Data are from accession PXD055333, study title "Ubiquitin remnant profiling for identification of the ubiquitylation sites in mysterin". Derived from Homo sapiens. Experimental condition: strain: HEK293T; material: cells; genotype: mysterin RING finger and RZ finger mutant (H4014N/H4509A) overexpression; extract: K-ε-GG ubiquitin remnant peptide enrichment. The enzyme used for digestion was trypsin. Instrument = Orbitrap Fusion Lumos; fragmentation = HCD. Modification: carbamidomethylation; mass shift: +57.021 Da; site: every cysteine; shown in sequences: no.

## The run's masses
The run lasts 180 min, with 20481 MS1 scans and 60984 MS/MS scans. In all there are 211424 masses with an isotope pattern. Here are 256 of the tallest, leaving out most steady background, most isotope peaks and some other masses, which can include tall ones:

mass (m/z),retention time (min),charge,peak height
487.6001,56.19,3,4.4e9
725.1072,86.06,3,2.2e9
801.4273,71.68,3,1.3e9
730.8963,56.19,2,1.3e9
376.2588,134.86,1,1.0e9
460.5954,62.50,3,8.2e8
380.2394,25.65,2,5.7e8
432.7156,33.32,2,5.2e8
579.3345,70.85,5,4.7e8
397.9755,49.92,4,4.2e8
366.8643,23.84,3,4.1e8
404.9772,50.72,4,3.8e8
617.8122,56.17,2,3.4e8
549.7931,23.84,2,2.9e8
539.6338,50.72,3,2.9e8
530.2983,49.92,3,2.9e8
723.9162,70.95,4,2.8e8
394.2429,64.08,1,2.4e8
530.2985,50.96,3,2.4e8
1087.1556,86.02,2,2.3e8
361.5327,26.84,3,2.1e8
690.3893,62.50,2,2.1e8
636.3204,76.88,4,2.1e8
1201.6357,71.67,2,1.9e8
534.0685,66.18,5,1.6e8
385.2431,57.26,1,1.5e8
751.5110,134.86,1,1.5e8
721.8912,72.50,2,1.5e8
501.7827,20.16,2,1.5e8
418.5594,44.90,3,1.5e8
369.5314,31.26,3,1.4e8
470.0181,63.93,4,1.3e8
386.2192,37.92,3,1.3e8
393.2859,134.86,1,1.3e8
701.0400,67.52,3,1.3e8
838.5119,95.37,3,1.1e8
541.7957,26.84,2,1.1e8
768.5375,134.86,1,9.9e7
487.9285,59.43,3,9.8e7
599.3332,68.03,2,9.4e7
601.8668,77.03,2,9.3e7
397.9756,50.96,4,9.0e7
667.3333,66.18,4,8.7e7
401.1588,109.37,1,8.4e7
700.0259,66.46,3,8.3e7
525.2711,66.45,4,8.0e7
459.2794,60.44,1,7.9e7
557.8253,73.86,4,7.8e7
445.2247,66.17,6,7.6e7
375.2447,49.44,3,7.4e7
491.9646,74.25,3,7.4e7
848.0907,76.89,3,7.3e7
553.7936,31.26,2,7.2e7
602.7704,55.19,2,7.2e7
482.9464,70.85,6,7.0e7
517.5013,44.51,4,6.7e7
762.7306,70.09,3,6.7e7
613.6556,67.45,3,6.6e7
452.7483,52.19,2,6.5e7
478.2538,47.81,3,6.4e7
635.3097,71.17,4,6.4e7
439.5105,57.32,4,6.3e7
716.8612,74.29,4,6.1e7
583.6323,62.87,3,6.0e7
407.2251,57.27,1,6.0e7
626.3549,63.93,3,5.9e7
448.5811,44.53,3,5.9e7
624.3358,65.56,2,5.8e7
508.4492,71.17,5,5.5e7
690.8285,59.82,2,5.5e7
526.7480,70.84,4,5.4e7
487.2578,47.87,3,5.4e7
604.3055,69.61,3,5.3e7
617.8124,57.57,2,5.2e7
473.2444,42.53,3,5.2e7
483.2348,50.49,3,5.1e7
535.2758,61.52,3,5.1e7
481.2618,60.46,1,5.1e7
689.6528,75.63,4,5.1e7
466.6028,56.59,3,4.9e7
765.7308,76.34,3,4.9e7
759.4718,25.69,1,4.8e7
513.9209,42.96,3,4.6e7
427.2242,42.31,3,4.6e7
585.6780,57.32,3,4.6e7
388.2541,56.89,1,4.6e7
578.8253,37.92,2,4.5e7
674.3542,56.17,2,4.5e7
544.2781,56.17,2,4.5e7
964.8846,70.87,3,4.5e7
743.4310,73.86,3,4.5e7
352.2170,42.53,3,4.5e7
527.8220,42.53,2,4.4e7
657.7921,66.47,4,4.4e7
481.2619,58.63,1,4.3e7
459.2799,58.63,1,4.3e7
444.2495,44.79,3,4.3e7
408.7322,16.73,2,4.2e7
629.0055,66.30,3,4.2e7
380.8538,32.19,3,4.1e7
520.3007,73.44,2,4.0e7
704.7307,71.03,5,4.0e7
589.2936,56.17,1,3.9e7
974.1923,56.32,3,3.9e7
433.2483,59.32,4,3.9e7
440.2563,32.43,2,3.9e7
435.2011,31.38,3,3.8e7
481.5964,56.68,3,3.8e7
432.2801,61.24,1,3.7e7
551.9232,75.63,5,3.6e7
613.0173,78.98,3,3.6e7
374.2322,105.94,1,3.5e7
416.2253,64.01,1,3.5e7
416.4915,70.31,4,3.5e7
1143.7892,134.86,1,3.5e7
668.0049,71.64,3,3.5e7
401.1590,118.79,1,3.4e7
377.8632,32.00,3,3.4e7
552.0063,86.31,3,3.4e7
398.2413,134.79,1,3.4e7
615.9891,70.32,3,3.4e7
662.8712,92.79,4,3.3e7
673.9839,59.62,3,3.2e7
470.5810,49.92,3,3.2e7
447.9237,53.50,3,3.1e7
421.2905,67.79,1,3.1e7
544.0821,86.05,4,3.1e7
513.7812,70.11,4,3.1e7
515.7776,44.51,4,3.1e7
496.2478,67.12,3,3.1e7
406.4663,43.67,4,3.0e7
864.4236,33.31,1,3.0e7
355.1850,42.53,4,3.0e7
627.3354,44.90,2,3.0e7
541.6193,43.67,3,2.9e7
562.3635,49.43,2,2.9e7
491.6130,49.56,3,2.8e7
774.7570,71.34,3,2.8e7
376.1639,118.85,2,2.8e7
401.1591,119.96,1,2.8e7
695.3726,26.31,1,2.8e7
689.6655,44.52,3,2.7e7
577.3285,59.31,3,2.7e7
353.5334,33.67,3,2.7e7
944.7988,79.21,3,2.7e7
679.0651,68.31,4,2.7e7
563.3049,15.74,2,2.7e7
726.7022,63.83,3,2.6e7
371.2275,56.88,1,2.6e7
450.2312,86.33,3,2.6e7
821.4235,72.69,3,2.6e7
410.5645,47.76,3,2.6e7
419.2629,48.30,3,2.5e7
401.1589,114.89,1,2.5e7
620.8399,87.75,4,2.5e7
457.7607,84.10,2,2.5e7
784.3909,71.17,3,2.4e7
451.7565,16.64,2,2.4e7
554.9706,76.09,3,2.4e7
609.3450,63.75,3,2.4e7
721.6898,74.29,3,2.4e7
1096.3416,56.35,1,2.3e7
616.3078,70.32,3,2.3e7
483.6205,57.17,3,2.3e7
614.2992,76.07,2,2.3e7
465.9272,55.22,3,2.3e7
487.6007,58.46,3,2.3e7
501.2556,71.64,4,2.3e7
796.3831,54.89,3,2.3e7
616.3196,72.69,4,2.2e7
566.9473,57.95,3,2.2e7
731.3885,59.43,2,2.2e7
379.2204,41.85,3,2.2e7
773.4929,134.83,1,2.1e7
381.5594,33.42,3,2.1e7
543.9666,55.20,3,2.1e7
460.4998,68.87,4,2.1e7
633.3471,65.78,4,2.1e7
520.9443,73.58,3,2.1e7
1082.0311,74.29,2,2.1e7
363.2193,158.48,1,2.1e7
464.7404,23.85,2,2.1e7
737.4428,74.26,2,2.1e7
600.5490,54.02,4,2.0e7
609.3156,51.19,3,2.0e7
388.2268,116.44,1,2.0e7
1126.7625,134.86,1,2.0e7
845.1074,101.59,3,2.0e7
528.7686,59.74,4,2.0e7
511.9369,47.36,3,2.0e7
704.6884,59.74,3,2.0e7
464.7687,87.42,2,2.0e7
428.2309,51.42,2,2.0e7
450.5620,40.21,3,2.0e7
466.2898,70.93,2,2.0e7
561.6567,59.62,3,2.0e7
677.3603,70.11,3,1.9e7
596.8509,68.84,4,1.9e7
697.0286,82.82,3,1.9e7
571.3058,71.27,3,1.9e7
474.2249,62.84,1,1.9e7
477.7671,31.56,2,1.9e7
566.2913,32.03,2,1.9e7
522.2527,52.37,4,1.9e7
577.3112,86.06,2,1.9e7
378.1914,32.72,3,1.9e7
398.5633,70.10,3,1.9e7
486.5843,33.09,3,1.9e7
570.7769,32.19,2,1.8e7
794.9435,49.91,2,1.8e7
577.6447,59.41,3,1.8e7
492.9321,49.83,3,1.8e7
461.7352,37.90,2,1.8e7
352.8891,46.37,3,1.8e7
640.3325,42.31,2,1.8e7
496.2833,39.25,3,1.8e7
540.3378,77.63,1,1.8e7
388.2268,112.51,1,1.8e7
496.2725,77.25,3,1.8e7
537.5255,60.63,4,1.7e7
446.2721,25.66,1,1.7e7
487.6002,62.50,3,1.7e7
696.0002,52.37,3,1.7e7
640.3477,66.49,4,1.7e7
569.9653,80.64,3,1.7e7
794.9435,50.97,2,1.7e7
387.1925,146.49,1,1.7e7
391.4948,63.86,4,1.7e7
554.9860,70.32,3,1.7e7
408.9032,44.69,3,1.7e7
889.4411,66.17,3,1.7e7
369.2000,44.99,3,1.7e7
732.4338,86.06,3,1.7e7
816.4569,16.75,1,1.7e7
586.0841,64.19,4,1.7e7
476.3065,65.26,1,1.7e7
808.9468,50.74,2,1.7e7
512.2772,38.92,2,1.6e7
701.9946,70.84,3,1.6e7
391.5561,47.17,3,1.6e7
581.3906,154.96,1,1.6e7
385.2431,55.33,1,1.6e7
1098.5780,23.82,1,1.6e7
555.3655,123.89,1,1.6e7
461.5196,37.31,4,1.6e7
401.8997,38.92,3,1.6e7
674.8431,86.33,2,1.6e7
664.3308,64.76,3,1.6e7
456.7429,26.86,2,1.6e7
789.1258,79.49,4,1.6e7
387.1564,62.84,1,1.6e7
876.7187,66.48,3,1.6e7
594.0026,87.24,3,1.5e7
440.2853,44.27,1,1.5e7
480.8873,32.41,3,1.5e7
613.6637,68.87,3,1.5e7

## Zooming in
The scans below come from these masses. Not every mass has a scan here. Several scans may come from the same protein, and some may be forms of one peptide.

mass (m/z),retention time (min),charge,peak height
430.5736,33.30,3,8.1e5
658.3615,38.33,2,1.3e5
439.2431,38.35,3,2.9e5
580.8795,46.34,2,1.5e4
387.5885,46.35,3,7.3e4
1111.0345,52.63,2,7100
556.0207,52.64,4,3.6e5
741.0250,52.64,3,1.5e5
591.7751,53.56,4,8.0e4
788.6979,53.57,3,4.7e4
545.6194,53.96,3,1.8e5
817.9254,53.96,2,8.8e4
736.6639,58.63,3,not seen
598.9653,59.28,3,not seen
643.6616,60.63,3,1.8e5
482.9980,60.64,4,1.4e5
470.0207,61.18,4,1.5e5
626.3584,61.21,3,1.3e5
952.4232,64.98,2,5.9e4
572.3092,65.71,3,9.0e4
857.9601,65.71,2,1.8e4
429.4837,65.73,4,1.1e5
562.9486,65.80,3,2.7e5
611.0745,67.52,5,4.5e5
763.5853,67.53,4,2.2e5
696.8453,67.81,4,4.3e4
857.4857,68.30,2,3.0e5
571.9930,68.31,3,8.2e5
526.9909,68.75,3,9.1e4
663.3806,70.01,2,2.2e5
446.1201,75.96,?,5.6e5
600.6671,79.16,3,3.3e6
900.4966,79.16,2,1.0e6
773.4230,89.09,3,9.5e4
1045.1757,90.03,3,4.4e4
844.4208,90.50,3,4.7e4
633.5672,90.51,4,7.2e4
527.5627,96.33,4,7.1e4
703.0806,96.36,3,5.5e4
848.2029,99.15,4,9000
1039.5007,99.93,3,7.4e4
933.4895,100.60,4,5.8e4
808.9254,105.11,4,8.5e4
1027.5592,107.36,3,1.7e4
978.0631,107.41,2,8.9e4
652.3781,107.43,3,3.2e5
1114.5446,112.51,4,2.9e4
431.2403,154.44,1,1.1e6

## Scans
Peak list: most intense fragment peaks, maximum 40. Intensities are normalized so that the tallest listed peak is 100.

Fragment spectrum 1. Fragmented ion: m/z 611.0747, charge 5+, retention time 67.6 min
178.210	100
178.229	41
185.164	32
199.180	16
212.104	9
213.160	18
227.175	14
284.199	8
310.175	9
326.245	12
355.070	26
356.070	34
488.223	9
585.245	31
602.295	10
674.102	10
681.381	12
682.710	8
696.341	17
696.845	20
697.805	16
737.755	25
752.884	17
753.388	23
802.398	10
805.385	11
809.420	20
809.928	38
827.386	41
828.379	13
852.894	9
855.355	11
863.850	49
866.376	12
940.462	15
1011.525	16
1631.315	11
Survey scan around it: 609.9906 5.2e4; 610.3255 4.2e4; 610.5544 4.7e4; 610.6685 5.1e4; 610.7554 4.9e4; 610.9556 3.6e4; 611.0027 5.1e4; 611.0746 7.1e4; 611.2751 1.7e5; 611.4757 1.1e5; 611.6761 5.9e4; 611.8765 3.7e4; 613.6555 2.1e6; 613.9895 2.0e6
Peptide: RGHDDLGDHYLDCGDLSNALK[GG]CYSR
Chance of being right: 0.90
Peak labels:
585.245  y4
697.805  b12^2
827.386  y5
863.850  b15^2
866.376  b8
940.462  y6

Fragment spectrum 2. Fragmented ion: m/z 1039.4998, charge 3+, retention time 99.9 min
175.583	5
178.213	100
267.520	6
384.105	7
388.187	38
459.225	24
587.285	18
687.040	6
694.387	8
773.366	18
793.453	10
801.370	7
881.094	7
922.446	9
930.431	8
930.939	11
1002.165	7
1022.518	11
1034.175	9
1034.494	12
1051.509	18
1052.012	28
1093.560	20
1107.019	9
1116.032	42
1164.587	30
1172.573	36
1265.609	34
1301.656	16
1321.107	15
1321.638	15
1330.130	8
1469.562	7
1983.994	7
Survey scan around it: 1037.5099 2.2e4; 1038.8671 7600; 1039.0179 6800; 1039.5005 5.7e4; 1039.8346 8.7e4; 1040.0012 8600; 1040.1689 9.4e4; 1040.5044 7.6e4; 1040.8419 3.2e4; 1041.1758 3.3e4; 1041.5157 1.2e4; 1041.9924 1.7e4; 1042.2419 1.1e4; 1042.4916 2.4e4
Peptide: [Gln->pyro-Glu]-QYLAQWLEK[GG]QDWEHAANDVSFATIR
Chance of being right: 0.99
Peak labels:
388.187  b3
459.225  b4
587.285  b5
694.387  y6
773.366  b6
793.453  y7
930.431  y16^2
930.939  y16^2 13C
1022.518  y9
1051.509  y17^2
1052.012  y17^2 13C
1093.560  y10
1107.019  y18-H2O^2
1116.032  y18^2
1164.587  y11
1172.573  y19^2
1265.609  y20^2
1301.656  y12
1321.107  y21-NH3^2

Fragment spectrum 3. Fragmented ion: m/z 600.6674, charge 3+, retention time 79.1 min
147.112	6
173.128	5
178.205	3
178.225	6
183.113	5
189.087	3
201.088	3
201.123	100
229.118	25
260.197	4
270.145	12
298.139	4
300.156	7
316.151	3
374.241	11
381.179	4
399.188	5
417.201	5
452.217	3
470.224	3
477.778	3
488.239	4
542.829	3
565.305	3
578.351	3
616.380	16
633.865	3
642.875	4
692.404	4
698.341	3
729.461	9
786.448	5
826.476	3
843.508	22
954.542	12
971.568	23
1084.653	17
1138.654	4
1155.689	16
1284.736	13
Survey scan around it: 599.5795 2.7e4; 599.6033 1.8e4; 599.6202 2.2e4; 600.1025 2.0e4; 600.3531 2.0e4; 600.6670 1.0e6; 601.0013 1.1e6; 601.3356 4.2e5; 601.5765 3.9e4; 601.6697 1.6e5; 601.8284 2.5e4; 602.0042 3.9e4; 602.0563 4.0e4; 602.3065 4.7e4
Peptide: DLSTVEALQNLK[GG]NLK
Chance of being right: 0.99
Peak labels:
147.112  y1
189.087  internal-ST
201.088  internal-EA
201.123  a2
229.118  b2
260.197  y2
298.139  b3-H2O
300.156  internal-VEA
316.151  b3
374.241  y3
399.188  b4-H2O
417.201  b4
477.778  y7-NH3^2
542.829  y8^2
578.351  y9^2
616.380  y4
633.865  y10-H2O^2
642.875  y10^2
692.404  y11^2
698.341  b7-H2O
729.461  y5
786.448  y13^2
826.476  y6-NH3
843.508  y6
954.542  y7-NH3
971.568  y7
1084.653  y8
1138.654  y9-NH3
1155.689  y9
1284.736  y10

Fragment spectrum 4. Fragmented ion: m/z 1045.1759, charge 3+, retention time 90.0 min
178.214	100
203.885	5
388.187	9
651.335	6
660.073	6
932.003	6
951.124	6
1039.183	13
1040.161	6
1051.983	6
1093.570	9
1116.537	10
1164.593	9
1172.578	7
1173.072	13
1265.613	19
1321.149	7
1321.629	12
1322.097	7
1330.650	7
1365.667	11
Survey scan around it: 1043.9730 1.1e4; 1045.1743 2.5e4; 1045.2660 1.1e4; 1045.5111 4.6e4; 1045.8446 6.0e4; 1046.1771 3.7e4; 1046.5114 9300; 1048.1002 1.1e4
Compared with scan 2, the neutral mass is about 17.03 Da heavier. The peaks in common include that scan's y10, y11, y19^2 and y20^2.
Peptide: QYLAQWLEK[GG]QDWEHAANDVSFATIR
Chance of being right: 0.60
Peak labels:
388.187  b3-NH3
651.335  y12^2
1039.183  prec-H2O^3
1093.570  y10
1164.593  y11
1172.578  y19^2
1173.072  y19^2 13C
1265.613  y20^2
1321.149  y21-NH3^2

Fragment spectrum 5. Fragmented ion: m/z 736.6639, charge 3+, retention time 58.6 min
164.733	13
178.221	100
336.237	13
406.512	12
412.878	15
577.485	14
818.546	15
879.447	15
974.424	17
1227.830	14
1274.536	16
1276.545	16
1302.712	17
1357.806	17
Peptide: TSDVTSTK[GG]GNEFEDYCLK
Chance of being right: 0.60
Peak labels:
974.424  y7
1274.536  y10

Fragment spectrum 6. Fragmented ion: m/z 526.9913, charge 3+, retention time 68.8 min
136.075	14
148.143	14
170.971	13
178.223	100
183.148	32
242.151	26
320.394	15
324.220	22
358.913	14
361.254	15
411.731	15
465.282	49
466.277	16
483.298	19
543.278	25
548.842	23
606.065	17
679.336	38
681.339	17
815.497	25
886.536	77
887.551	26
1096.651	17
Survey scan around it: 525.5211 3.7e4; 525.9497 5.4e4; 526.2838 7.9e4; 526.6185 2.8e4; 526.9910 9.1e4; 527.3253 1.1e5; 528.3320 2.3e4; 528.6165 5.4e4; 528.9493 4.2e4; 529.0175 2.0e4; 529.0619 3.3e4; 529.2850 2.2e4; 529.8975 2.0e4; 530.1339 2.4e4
Peptide: QLIQPIAEK[GG]IIAK
Chance of being right: 0.50
Other contenders: QLIQPIAEKIIAK[GG] (0.40)
Peak labels, taking the likeliest candidate:
242.151  b2
465.282  b4-H2O
483.298  b4
548.842  y9^2
815.497  y6
886.536  y7

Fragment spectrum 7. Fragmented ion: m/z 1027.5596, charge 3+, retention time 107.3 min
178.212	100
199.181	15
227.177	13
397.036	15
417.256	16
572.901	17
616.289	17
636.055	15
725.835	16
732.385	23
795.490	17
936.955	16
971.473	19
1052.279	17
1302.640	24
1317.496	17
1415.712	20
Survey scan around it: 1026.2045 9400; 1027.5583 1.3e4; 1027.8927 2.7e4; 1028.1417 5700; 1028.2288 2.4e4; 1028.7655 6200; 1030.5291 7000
Peptide: IIELLNVTELTQNALINDELVEWK[GG]R
Chance of being right: 0.90
Peak labels:
199.181  a2
227.177  b2
417.256  y2
732.385  y4
795.490  b7
1302.640  y9
1415.712  y10

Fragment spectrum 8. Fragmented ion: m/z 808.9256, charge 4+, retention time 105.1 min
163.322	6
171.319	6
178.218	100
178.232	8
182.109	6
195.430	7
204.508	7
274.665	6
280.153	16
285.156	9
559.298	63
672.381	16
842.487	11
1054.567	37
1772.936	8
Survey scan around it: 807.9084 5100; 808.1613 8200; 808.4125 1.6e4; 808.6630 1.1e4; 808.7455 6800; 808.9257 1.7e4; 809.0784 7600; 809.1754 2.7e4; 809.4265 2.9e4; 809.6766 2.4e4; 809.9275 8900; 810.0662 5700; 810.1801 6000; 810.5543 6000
Peptide: GLNVDQLNMLGEK[GG]LLGPNASPDGLIPWTR
Chance of being right: 0.60
Peak labels:
280.153  y4^2
285.156  b3
559.298  y4
672.381  y5
842.487  y7
1054.567  y9

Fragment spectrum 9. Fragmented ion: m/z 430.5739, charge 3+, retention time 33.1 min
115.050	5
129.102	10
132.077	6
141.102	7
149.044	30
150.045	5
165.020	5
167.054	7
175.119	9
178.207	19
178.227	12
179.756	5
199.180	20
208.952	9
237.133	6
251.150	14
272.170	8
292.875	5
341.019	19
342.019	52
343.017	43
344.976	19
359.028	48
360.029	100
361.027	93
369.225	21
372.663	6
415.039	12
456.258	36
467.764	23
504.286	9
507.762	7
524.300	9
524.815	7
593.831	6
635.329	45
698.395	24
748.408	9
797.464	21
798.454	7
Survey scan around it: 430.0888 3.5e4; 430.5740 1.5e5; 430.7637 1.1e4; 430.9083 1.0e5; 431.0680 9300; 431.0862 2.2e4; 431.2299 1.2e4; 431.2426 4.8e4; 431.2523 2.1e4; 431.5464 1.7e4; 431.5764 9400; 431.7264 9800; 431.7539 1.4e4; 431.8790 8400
Peptide: NQIHVK[GG]SPPR
Chance of being right: 0.99
Peak labels:
175.119  y1
272.170  y2
369.225  y3
456.258  y4
467.764  y7^2
524.300  y8^2
698.395  y5
797.464  y6

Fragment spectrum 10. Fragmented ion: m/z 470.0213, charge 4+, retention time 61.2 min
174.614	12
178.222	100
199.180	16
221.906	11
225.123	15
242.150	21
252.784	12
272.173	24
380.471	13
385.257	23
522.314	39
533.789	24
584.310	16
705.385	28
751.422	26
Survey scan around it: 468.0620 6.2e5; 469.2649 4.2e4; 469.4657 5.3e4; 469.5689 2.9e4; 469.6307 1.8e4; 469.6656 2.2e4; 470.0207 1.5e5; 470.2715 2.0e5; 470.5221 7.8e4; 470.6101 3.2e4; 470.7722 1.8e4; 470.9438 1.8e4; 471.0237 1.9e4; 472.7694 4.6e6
Peptide: IQILK[GG]TSEVTQHLPR
Chance of being right: 0.99
Peak labels:
225.123  b2-NH3
242.150  b2
272.173  y2
385.257  y3
522.314  y4
533.789  y9^2
584.310  y10^2
705.385  y11^2
751.422  y6

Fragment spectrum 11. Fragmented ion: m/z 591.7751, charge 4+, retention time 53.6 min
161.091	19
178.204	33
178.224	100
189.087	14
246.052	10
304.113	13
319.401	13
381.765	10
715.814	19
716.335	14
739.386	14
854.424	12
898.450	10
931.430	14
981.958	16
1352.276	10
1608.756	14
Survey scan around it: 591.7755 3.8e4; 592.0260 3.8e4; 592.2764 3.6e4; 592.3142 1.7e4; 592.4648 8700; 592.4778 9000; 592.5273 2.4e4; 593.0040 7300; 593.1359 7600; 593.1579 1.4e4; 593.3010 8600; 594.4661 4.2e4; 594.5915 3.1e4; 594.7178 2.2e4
Peptide: TSDVTSTK[GG]GNEFEDYCLKR
Chance of being right: 0.90
Peak labels:
161.091  a2
189.087  b2
304.113  b3
715.814  y11^2
739.386  y5
854.424  y6

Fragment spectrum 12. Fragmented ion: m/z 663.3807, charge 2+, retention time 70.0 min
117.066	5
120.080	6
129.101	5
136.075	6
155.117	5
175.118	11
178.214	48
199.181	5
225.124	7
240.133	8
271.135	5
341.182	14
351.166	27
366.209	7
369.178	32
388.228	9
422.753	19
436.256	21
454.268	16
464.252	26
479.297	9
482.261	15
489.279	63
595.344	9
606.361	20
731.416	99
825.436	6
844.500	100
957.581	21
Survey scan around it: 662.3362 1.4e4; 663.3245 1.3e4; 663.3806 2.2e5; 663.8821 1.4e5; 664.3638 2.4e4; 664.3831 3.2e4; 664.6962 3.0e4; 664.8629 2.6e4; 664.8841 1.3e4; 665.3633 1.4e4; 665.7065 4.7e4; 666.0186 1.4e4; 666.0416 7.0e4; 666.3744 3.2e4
Peptide: [Gln->pyro-Glu]-QLGSILK[GG]TNVR
Chance of being right: 0.99
Peak labels:
175.118  y1
225.124  b2
341.182  a4
351.166  b4-H2O
366.209  y5^2
369.178  b4
388.228  y3
422.753  y6^2
454.268  a5
464.252  b5-H2O
479.297  y7^2
482.261  b5
489.279  y4
595.344  b6
731.416  y5
844.500  y6
957.581  y7

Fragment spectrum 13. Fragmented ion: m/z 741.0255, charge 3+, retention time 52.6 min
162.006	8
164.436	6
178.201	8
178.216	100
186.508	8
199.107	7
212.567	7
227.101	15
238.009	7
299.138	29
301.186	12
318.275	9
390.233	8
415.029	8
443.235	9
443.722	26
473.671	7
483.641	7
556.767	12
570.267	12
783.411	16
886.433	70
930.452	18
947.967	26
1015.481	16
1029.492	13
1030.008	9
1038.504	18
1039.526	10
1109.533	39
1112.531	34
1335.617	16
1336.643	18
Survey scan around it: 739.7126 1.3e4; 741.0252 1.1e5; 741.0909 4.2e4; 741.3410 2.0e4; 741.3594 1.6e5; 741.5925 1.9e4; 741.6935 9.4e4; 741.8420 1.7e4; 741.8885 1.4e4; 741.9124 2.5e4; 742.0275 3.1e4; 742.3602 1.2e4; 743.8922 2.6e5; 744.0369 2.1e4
Peptide: YYSRPK[GG]EAPEPMELDGPK
Chance of being right: 0.90
Peak labels:
199.107  internal-PE-CO
227.101  internal-PE
299.138  a2
301.186  y3
443.722  y8^2
556.767  y10^2
570.267  b4
886.433  y8
947.967  y16^2
1015.481  y9
1029.492  y17^2
1038.504  b7
1109.533  b8
1112.531  y10
1335.617  b10

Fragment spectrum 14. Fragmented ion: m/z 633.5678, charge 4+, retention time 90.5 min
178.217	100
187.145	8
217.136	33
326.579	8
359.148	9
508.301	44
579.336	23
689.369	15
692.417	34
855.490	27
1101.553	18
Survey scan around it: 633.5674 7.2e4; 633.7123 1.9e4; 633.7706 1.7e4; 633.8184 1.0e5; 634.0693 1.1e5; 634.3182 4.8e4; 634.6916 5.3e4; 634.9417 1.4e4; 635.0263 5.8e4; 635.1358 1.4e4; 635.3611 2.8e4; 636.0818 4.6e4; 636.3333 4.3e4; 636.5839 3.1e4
Peptide: MLDEMK[GG]DNLLLDMYLAPHVR
Chance of being right: 0.90
Peak labels:
217.136  a2
508.301  y4
579.336  y5
692.417  y6
855.490  y7
1101.553  y9

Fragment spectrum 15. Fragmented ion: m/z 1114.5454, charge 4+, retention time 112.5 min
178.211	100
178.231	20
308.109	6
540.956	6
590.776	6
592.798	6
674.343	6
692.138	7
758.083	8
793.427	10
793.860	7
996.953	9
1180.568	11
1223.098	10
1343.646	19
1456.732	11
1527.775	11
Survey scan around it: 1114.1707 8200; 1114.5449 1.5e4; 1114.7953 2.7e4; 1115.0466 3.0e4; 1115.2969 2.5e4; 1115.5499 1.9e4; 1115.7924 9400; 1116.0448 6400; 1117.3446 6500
Peptide: QAAK[GG]CLLLASFDHCDFPELLSPSNVAIYGGLCALATFDR
Chance of being right: 0.60
Peak labels:
793.427  y7
1180.568  y11
1343.646  y12
1456.732  y13
1527.775  y14

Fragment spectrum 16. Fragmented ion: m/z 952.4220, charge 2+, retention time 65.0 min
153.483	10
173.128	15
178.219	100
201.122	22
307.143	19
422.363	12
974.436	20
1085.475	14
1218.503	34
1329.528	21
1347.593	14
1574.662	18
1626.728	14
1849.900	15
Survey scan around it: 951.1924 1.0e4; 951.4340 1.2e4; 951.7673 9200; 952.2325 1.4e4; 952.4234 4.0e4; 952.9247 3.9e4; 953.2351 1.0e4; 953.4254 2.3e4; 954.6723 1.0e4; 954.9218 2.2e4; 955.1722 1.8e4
Peptide: SLEDLQDEYDFK[GG]CK
Chance of being right: 0.90
Peak labels:
173.128  a2
201.122  b2
307.143  y2
974.436  y6
1085.475  y7-H2O
1218.503  y8
1329.528  y9-NH3
1574.662  y11

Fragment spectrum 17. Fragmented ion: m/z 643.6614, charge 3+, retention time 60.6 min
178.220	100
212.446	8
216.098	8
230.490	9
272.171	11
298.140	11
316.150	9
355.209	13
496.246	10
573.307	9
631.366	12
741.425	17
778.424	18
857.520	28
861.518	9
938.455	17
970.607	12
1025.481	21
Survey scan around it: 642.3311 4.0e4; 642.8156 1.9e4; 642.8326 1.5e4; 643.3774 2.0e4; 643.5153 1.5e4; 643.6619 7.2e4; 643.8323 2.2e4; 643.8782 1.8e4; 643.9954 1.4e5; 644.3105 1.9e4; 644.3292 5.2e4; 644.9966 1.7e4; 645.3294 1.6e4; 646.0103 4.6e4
Peptide: K[GG]ISQLGYSCFYIHAK
Chance of being right: 0.90
Peak labels:
355.209  y3
496.246  y12^3
741.425  b6
778.424  y6
938.455  y7
1025.481  y8

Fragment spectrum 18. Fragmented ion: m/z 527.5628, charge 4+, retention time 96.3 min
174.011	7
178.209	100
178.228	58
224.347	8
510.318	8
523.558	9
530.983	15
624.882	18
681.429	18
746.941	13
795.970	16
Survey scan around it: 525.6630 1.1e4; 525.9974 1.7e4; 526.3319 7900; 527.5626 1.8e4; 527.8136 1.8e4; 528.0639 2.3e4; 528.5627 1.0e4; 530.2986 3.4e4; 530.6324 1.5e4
Peptide: QLYLPMLFKVRLLMVSR
Chance of being right: 0.60
Peak labels:
624.882  y10^2
681.429  y11^2
746.941  y12^2

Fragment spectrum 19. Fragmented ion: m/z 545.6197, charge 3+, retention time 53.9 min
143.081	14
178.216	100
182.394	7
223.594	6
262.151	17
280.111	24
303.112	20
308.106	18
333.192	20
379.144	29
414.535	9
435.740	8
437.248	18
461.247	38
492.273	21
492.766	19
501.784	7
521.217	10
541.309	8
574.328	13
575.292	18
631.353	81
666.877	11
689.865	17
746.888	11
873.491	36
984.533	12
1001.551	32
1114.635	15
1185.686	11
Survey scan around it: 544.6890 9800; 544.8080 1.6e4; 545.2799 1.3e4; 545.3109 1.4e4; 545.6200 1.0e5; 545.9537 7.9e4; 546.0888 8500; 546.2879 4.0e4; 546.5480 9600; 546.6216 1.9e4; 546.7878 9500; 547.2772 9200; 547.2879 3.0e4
Peptide: AACFAIQK[GG]GLQASR
Chance of being right: 0.99
Peak labels:
143.081  b2
262.151  y2
280.111  internal-CF-CO
303.112  b3
308.106  internal-CF
333.192  y3
379.144  internal-ACF
437.248  y7^2
461.247  y4
492.273  y8-H2O^2
492.766  y8-NH3^2
521.217  b5
541.309  internal-IQK[GG]G
574.328  y5
631.353  y6
666.877  y11^2
746.888  y12^2
873.491  y7
1001.551  y8
1114.635  y9

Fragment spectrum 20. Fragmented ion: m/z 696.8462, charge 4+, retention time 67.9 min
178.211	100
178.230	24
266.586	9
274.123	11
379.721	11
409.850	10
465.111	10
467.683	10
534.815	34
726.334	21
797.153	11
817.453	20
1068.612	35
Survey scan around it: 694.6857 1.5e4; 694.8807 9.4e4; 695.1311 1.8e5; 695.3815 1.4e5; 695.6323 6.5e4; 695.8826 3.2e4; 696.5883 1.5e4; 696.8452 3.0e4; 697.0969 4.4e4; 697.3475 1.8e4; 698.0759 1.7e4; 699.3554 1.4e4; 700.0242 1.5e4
Peptide: ICSHEVPSCPICLYPPTAAK[GG]ITR
Chance of being right: 0.60
Peak labels:
274.123  b2
534.815  y9^2
726.334  b6
1068.612  y9

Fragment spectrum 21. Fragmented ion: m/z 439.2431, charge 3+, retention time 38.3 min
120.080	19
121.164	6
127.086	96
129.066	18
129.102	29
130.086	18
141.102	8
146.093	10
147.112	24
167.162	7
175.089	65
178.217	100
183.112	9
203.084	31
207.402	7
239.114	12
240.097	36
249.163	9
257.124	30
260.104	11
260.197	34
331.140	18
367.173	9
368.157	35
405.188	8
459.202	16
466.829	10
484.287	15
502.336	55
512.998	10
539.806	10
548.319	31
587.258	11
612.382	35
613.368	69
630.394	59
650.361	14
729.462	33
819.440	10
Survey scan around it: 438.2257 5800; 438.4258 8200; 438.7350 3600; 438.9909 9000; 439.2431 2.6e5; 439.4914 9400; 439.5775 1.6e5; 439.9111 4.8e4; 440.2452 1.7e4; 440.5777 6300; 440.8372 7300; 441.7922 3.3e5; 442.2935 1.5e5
Peptide: AMQQQVQK[GG]LK
Chance of being right: 0.99
Peak labels:
129.102  y1-H2O
130.086  y1-NH3
147.112  y1
175.089  a2
203.084  b2
257.124  internal-QQ
260.104  internal-MQ
260.197  y2
331.140  b3
459.202  b4
484.287  internal-QK[GG]L
502.336  y3
587.258  b5
612.382  y4-H2O
613.368  y4-NH3
630.394  y4
729.462  y5

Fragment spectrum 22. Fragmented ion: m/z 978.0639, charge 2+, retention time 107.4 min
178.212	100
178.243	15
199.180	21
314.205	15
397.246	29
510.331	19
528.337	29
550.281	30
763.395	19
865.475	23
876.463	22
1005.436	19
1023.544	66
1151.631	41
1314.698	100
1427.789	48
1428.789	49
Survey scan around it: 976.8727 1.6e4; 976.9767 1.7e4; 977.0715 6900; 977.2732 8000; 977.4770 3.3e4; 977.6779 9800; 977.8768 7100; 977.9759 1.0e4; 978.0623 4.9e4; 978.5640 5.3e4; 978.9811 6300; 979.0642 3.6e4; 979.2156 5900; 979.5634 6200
Peptide: LISTLIYKFLNVPMFR
Chance of being right: 0.99
Peak labels:
199.180  a2
314.205  b3
397.246  b4-H2O
510.331  b5-H2O
528.337  b5
550.281  y4
763.395  y6
876.463  y7
1023.544  y8
1151.631  y9
1314.698  y10
1427.789  y11
1428.789  y11 13C

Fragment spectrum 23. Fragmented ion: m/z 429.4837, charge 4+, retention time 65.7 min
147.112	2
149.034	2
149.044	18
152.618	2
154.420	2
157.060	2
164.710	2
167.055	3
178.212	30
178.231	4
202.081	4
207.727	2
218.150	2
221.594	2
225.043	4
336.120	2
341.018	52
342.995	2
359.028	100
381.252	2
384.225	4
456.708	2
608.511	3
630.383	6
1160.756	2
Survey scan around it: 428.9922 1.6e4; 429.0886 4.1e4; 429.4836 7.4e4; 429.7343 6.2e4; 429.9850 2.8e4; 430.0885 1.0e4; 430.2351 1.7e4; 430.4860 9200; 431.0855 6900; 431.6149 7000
Peptide: SNLDK[GG]LYHGLELAK
Chance of being right: 0.90
Peak labels:
147.112  y1
202.081  b2
218.150  y2
384.225  y7^2
630.383  y6

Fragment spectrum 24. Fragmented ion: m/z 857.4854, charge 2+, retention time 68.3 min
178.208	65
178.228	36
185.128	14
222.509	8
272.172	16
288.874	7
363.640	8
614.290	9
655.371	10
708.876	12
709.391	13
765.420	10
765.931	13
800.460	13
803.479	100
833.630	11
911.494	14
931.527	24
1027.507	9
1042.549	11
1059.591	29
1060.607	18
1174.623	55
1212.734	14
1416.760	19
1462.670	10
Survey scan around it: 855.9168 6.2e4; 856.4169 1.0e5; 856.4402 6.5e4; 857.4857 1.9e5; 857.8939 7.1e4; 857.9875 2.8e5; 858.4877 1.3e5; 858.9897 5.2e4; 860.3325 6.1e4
Peptide: ALLK[GG]DQQPGTFLLR
Chance of being right: 0.90
Peak labels:
185.128  b2
614.290  internal-K[GG]DQQ
655.371  b5
708.876  y11^2
765.420  y12^2
803.479  y7
911.494  b7
931.527  y8
1042.549  y9-NH3
1059.591  y9
1174.623  y10
1416.760  y11

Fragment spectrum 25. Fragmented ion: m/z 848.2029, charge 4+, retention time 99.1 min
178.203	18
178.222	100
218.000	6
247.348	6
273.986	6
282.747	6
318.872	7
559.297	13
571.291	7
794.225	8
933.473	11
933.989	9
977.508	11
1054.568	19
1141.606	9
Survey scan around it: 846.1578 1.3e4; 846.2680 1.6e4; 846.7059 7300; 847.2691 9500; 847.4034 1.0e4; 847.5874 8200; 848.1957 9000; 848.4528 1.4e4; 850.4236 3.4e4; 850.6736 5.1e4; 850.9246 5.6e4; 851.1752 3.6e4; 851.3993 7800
Peptide: RGLNVDQLNMLGEK[GG]LLGPNASPDGLIPWTR as its M+1 isotope
Chance of being right: 0.60
Peak labels:
559.297  y4
571.291  b10^2
1054.568  y9
1141.606  y10

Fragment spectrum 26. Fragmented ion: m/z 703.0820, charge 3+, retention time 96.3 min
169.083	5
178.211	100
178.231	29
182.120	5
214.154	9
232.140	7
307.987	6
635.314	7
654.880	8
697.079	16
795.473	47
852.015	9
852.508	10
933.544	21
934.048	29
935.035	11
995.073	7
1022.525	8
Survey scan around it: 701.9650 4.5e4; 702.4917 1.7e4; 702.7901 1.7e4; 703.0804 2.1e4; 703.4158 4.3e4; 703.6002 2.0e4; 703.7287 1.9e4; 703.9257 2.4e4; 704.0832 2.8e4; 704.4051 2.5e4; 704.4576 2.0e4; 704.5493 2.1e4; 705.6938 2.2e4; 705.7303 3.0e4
Peptide: QLYLPMLFKVRLLMVSR
Chance of being right: 0.60
Peak labels:
214.154  a2
697.079  prec-H2O^3
795.473  y13^2
852.015  y14^2
933.544  y15^2
934.048  y15^2 13C

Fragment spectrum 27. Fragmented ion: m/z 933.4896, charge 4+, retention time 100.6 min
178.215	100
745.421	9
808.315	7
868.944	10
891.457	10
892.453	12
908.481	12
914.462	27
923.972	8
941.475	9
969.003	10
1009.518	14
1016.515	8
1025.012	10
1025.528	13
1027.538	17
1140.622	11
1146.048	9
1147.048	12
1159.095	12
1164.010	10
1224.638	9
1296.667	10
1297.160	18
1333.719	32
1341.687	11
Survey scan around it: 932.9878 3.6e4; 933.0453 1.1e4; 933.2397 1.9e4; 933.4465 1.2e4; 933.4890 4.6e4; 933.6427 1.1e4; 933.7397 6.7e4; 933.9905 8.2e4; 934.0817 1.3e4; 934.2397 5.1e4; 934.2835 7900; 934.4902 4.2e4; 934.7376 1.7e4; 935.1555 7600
Peptide: K[GG]LELSDNIISGGLEVLAEK[GG]CPNLTYLNLSGNK
Chance of being right: 0.35
Peak labels:
745.421  y7
891.457  y8-NH3
908.481  y8
914.462  b7
923.972  y15-H2O^2
1009.518  y9
1016.515  y17-NH3^2
1025.012  y17^2
1027.538  b8
1140.622  b9
1296.667  b22-NH3^2
1297.160  b22-NH3^2 13C
1333.719  y12
1341.687  b12

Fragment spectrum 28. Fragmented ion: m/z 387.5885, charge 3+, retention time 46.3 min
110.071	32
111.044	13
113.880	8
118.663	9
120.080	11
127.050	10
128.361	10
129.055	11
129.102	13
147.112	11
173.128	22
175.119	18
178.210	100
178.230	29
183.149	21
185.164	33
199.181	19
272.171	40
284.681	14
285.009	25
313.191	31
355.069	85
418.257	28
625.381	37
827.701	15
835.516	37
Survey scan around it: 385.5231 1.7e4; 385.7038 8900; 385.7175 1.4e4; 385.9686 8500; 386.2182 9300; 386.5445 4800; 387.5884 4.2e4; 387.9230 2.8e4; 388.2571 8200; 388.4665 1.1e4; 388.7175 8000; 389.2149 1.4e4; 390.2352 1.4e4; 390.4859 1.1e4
Peptide: VLLPLHK[GG]VK
Chance of being right: 0.90
Peak labels:
110.071  immonium H
129.102  y1-H2O
147.112  y1
185.164  a2
313.191  y4^2
418.257  y6^2
625.381  y4
835.516  y6

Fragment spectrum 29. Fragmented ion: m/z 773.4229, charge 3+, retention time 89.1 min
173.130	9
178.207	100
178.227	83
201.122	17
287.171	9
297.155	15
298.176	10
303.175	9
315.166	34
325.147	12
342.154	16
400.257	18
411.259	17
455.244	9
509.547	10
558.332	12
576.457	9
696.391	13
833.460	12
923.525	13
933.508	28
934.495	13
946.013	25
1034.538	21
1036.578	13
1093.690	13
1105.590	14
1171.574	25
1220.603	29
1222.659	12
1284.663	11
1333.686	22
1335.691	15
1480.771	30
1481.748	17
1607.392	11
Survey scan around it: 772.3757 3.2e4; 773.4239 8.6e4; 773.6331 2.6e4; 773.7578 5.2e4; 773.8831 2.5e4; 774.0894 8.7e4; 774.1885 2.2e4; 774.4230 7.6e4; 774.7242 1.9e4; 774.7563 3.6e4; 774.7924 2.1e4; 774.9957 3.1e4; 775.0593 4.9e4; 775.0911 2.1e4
Peptide: ISNIPSLIFLDATTGK[GG]VVCR
Chance of being right: 0.90
Peak labels:
173.130  a2
201.122  b2
287.171  a3
297.155  b3-H2O
298.176  internal-IPS
315.166  b3
411.259  internal-IPSL
558.332  internal-PSLIF
933.508  y7
934.495  b17-NH3^2
946.013  y16^2
1034.538  y8
1105.590  y9
1220.603  y10
1333.686  y11
1480.771  y12

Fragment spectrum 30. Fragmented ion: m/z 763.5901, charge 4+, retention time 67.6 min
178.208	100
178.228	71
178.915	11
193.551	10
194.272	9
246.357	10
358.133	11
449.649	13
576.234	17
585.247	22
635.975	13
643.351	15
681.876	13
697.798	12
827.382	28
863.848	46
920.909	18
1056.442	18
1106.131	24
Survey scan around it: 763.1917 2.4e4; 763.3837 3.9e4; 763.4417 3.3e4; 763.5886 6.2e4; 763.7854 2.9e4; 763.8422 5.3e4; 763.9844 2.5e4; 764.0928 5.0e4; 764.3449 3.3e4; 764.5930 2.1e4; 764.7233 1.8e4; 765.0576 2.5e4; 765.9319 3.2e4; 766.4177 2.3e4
Same neutral mass as scan 1, in a different charge state and at about the same time. Recurring here: scan 1's b15^2, y4 and y5.
Peptide: RGHDDLGDHYLDCGDLSNALK[GG]CYSR
Chance of being right: 0.60
Peak labels:
576.234  b15^3
585.247  y4
827.382  y5
863.848  b15^2
1056.442  b19^2

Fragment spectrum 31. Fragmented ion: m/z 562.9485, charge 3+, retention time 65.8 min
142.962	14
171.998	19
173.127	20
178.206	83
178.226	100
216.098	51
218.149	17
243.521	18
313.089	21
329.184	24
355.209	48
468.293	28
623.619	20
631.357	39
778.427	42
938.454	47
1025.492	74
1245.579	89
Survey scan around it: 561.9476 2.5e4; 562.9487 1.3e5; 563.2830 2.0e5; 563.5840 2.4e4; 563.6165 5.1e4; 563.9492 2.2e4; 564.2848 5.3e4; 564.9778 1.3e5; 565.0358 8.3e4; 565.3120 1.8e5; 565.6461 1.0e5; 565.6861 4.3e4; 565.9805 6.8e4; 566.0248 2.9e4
Against scan 17, this peptide measures about 242.14 Da lighter. Recurring here: scan 17's y3, y6, y7 and y8.
Peptide: ISQLGYSCFYIHAK
Chance of being right: 0.99
Peak labels:
173.127  a2
216.098  internal-SQ
218.149  y2
329.184  b3
355.209  y3
468.293  y4
631.357  y5
778.427  y6
938.454  y7
1025.492  y8
1245.579  y10

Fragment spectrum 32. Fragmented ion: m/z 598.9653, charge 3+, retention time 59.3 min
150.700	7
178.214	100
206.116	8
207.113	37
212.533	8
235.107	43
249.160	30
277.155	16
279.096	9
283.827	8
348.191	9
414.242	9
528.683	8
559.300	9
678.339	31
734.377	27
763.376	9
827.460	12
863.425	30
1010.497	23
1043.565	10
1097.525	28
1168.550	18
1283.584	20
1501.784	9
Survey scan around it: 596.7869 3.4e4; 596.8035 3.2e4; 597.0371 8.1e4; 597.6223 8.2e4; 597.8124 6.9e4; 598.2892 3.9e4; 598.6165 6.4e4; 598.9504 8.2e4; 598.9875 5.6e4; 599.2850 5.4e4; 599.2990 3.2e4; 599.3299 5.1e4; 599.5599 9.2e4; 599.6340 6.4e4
Peptide: YLYPNIDK[GG]DHAFGK
Chance of being right: 0.55
Peak labels:
249.160  a2
277.155  b2
559.300  y5
678.339  y11^2

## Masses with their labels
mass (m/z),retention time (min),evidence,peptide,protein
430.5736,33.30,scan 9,NQIHVK[GG]SPPR,GPS1
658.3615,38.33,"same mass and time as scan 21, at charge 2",AMQQQVQK[GG]LK,HSPBP1
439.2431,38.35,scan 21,AMQQQVQK[GG]LK,HSPBP1
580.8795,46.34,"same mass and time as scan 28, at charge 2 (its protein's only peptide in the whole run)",VLLPLHK[GG]VK,PPP2R5D (or a close relative) (rests on one peptide)
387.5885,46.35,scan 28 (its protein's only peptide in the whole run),VLLPLHK[GG]VK,PPP2R5D (or a close relative) (rests on one peptide)
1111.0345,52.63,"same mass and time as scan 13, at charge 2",YYSRPK[GG]EAPEPMELDGPK,STAT1
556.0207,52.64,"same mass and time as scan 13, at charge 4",YYSRPK[GG]EAPEPMELDGPK,STAT1
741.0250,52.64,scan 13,YYSRPK[GG]EAPEPMELDGPK,STAT1
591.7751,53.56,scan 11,TSDVTSTK[GG]GNEFEDYCLKR,DDX6
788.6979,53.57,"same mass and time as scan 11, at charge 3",TSDVTSTK[GG]GNEFEDYCLKR,DDX6
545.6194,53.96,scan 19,AACFAIQK[GG]GLQASR,SPTLC1
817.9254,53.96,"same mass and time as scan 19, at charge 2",AACFAIQK[GG]GLQASR,SPTLC1
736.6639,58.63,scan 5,TSDVTSTK[GG]GNEFEDYCLK (uncertain),"DDX6, if the peptide is right"
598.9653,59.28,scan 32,YLYPNIDK[GG]DHAFGK (uncertain),"STAT1, if the peptide is right"
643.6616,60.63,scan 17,K[GG]ISQLGYSCFYIHAK,DDX6
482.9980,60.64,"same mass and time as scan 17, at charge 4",K[GG]ISQLGYSCFYIHAK,DDX6
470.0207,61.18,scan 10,IQILK[GG]TSEVTQHLPR,PTPN9
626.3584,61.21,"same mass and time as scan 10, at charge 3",IQILK[GG]TSEVTQHLPR,PTPN9
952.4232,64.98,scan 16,SLEDLQDEYDFK[GG]CK,STAT1
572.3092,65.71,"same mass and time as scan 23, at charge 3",SNLDK[GG]LYHGLELAK,CDC45
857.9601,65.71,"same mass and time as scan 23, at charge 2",SNLDK[GG]LYHGLELAK,CDC45
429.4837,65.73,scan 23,SNLDK[GG]LYHGLELAK,CDC45
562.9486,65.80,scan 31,ISQLGYSCFYIHAK,DDX6
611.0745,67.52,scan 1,RGHDDLGDHYLDCGDLSNALK[GG]CYSR,GPS1
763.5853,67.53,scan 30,RGHDDLGDHYLDCGDLSNALK[GG]CYSR (uncertain),"GPS1, if the peptide is right"
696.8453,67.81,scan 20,ICSHEVPSCPICLYPPTAAK[GG]ITR (uncertain),"RNF10, if the peptide is right"
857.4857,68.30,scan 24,ALLK[GG]DQQPGTFLLR,STAT1
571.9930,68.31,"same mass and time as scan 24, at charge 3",ALLK[GG]DQQPGTFLLR,STAT1
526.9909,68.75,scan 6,QLIQPIAEK[GG]IIAK (site uncertain),NXN
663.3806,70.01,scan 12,[Gln->pyro-Glu]-QLGSILK[GG]TNVR,XPO1
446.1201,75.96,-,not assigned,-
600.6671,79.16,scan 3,DLSTVEALQNLK[GG]NLK,ANP32E
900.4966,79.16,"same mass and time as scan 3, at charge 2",DLSTVEALQNLK[GG]NLK,ANP32E
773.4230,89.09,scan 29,ISNIPSLIFLDATTGK[GG]VVCR,NXN
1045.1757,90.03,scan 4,QYLAQWLEK[GG]QDWEHAANDVSFATIR (uncertain),"STAT1, if the peptide is right"
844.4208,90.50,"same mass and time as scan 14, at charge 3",MLDEMK[GG]DNLLLDMYLAPHVR,GPS1
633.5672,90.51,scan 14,MLDEMK[GG]DNLLLDMYLAPHVR,GPS1
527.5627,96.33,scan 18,QLYLPMLFKVRLLMVSR (uncertain),"XPO1, if the peptide is right"
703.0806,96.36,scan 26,QLYLPMLFKVRLLMVSR (uncertain),"XPO1, if the peptide is right"
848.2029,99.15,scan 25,RGLNVDQLNMLGEK[GG]LLGPNASPDGLIPWTR as its M+1 isotope (uncertain),"STAT1, if the peptide is right"
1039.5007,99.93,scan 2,[Gln->pyro-Glu]-QYLAQWLEK[GG]QDWEHAANDVSFATIR,STAT1
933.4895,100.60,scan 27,K[GG]LELSDNIISGGLEVLAEK[GG]CPNLTYLNLSGNK (only a guess),"ANP32E, if the peptide is right"
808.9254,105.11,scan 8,GLNVDQLNMLGEK[GG]LLGPNASPDGLIPWTR (uncertain),"STAT1, if the peptide is right"
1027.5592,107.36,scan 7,IIELLNVTELTQNALINDELVEWK[GG]R,STAT1
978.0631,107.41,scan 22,LISTLIYKFLNVPMFR,XPO1
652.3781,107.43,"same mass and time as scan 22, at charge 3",LISTLIYKFLNVPMFR,XPO1
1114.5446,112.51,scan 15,QAAK[GG]CLLLASFDHCDFPELLSPSNVAIYGGLCALATFDR (uncertain),"GPS1, if the peptide is right"
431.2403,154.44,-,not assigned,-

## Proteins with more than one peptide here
- Scans 1, 9 and 14: 3 peptides of COP9 signalosome complex subunit 1 (GPS1, Q13098). These scans cover residues 163-187, 344-363 and 462-471 of its 491 residues. Scans 15 and 30 may belong here too.
- Scans 2, 7, 13, 16 and 24: 5 peptides of Signal transducer and activator of transcription 1-alpha/beta (STAT1, P42224). These scans cover residues 32-56, 162-175, 217-241, 589-602 and 680-697 of its 750 residues. Scans 4, 8, 25 and 32 may belong here too.
- Scans 6 and 29: 2 peptides of Nucleoredoxin (NXN, Q6DKJ4). These scans cover residues 129-148 and 346-358 of its 435 residues.
- Scans 11, 17 and 31: 3 peptides of Probable ATP-dependent RNA helicase DDX6 (DDX6, P26196). These scans cover residues 87-105 and 353-367 of its 483 residues. Scan 5 may belong here too.
- Scans 12 and 22: 2 peptides of Exportin-1 (XPO1, O14980). These scans cover residues 246-261 and 687-697 of its 1071 residues. Scans 18 and 26 may belong here too.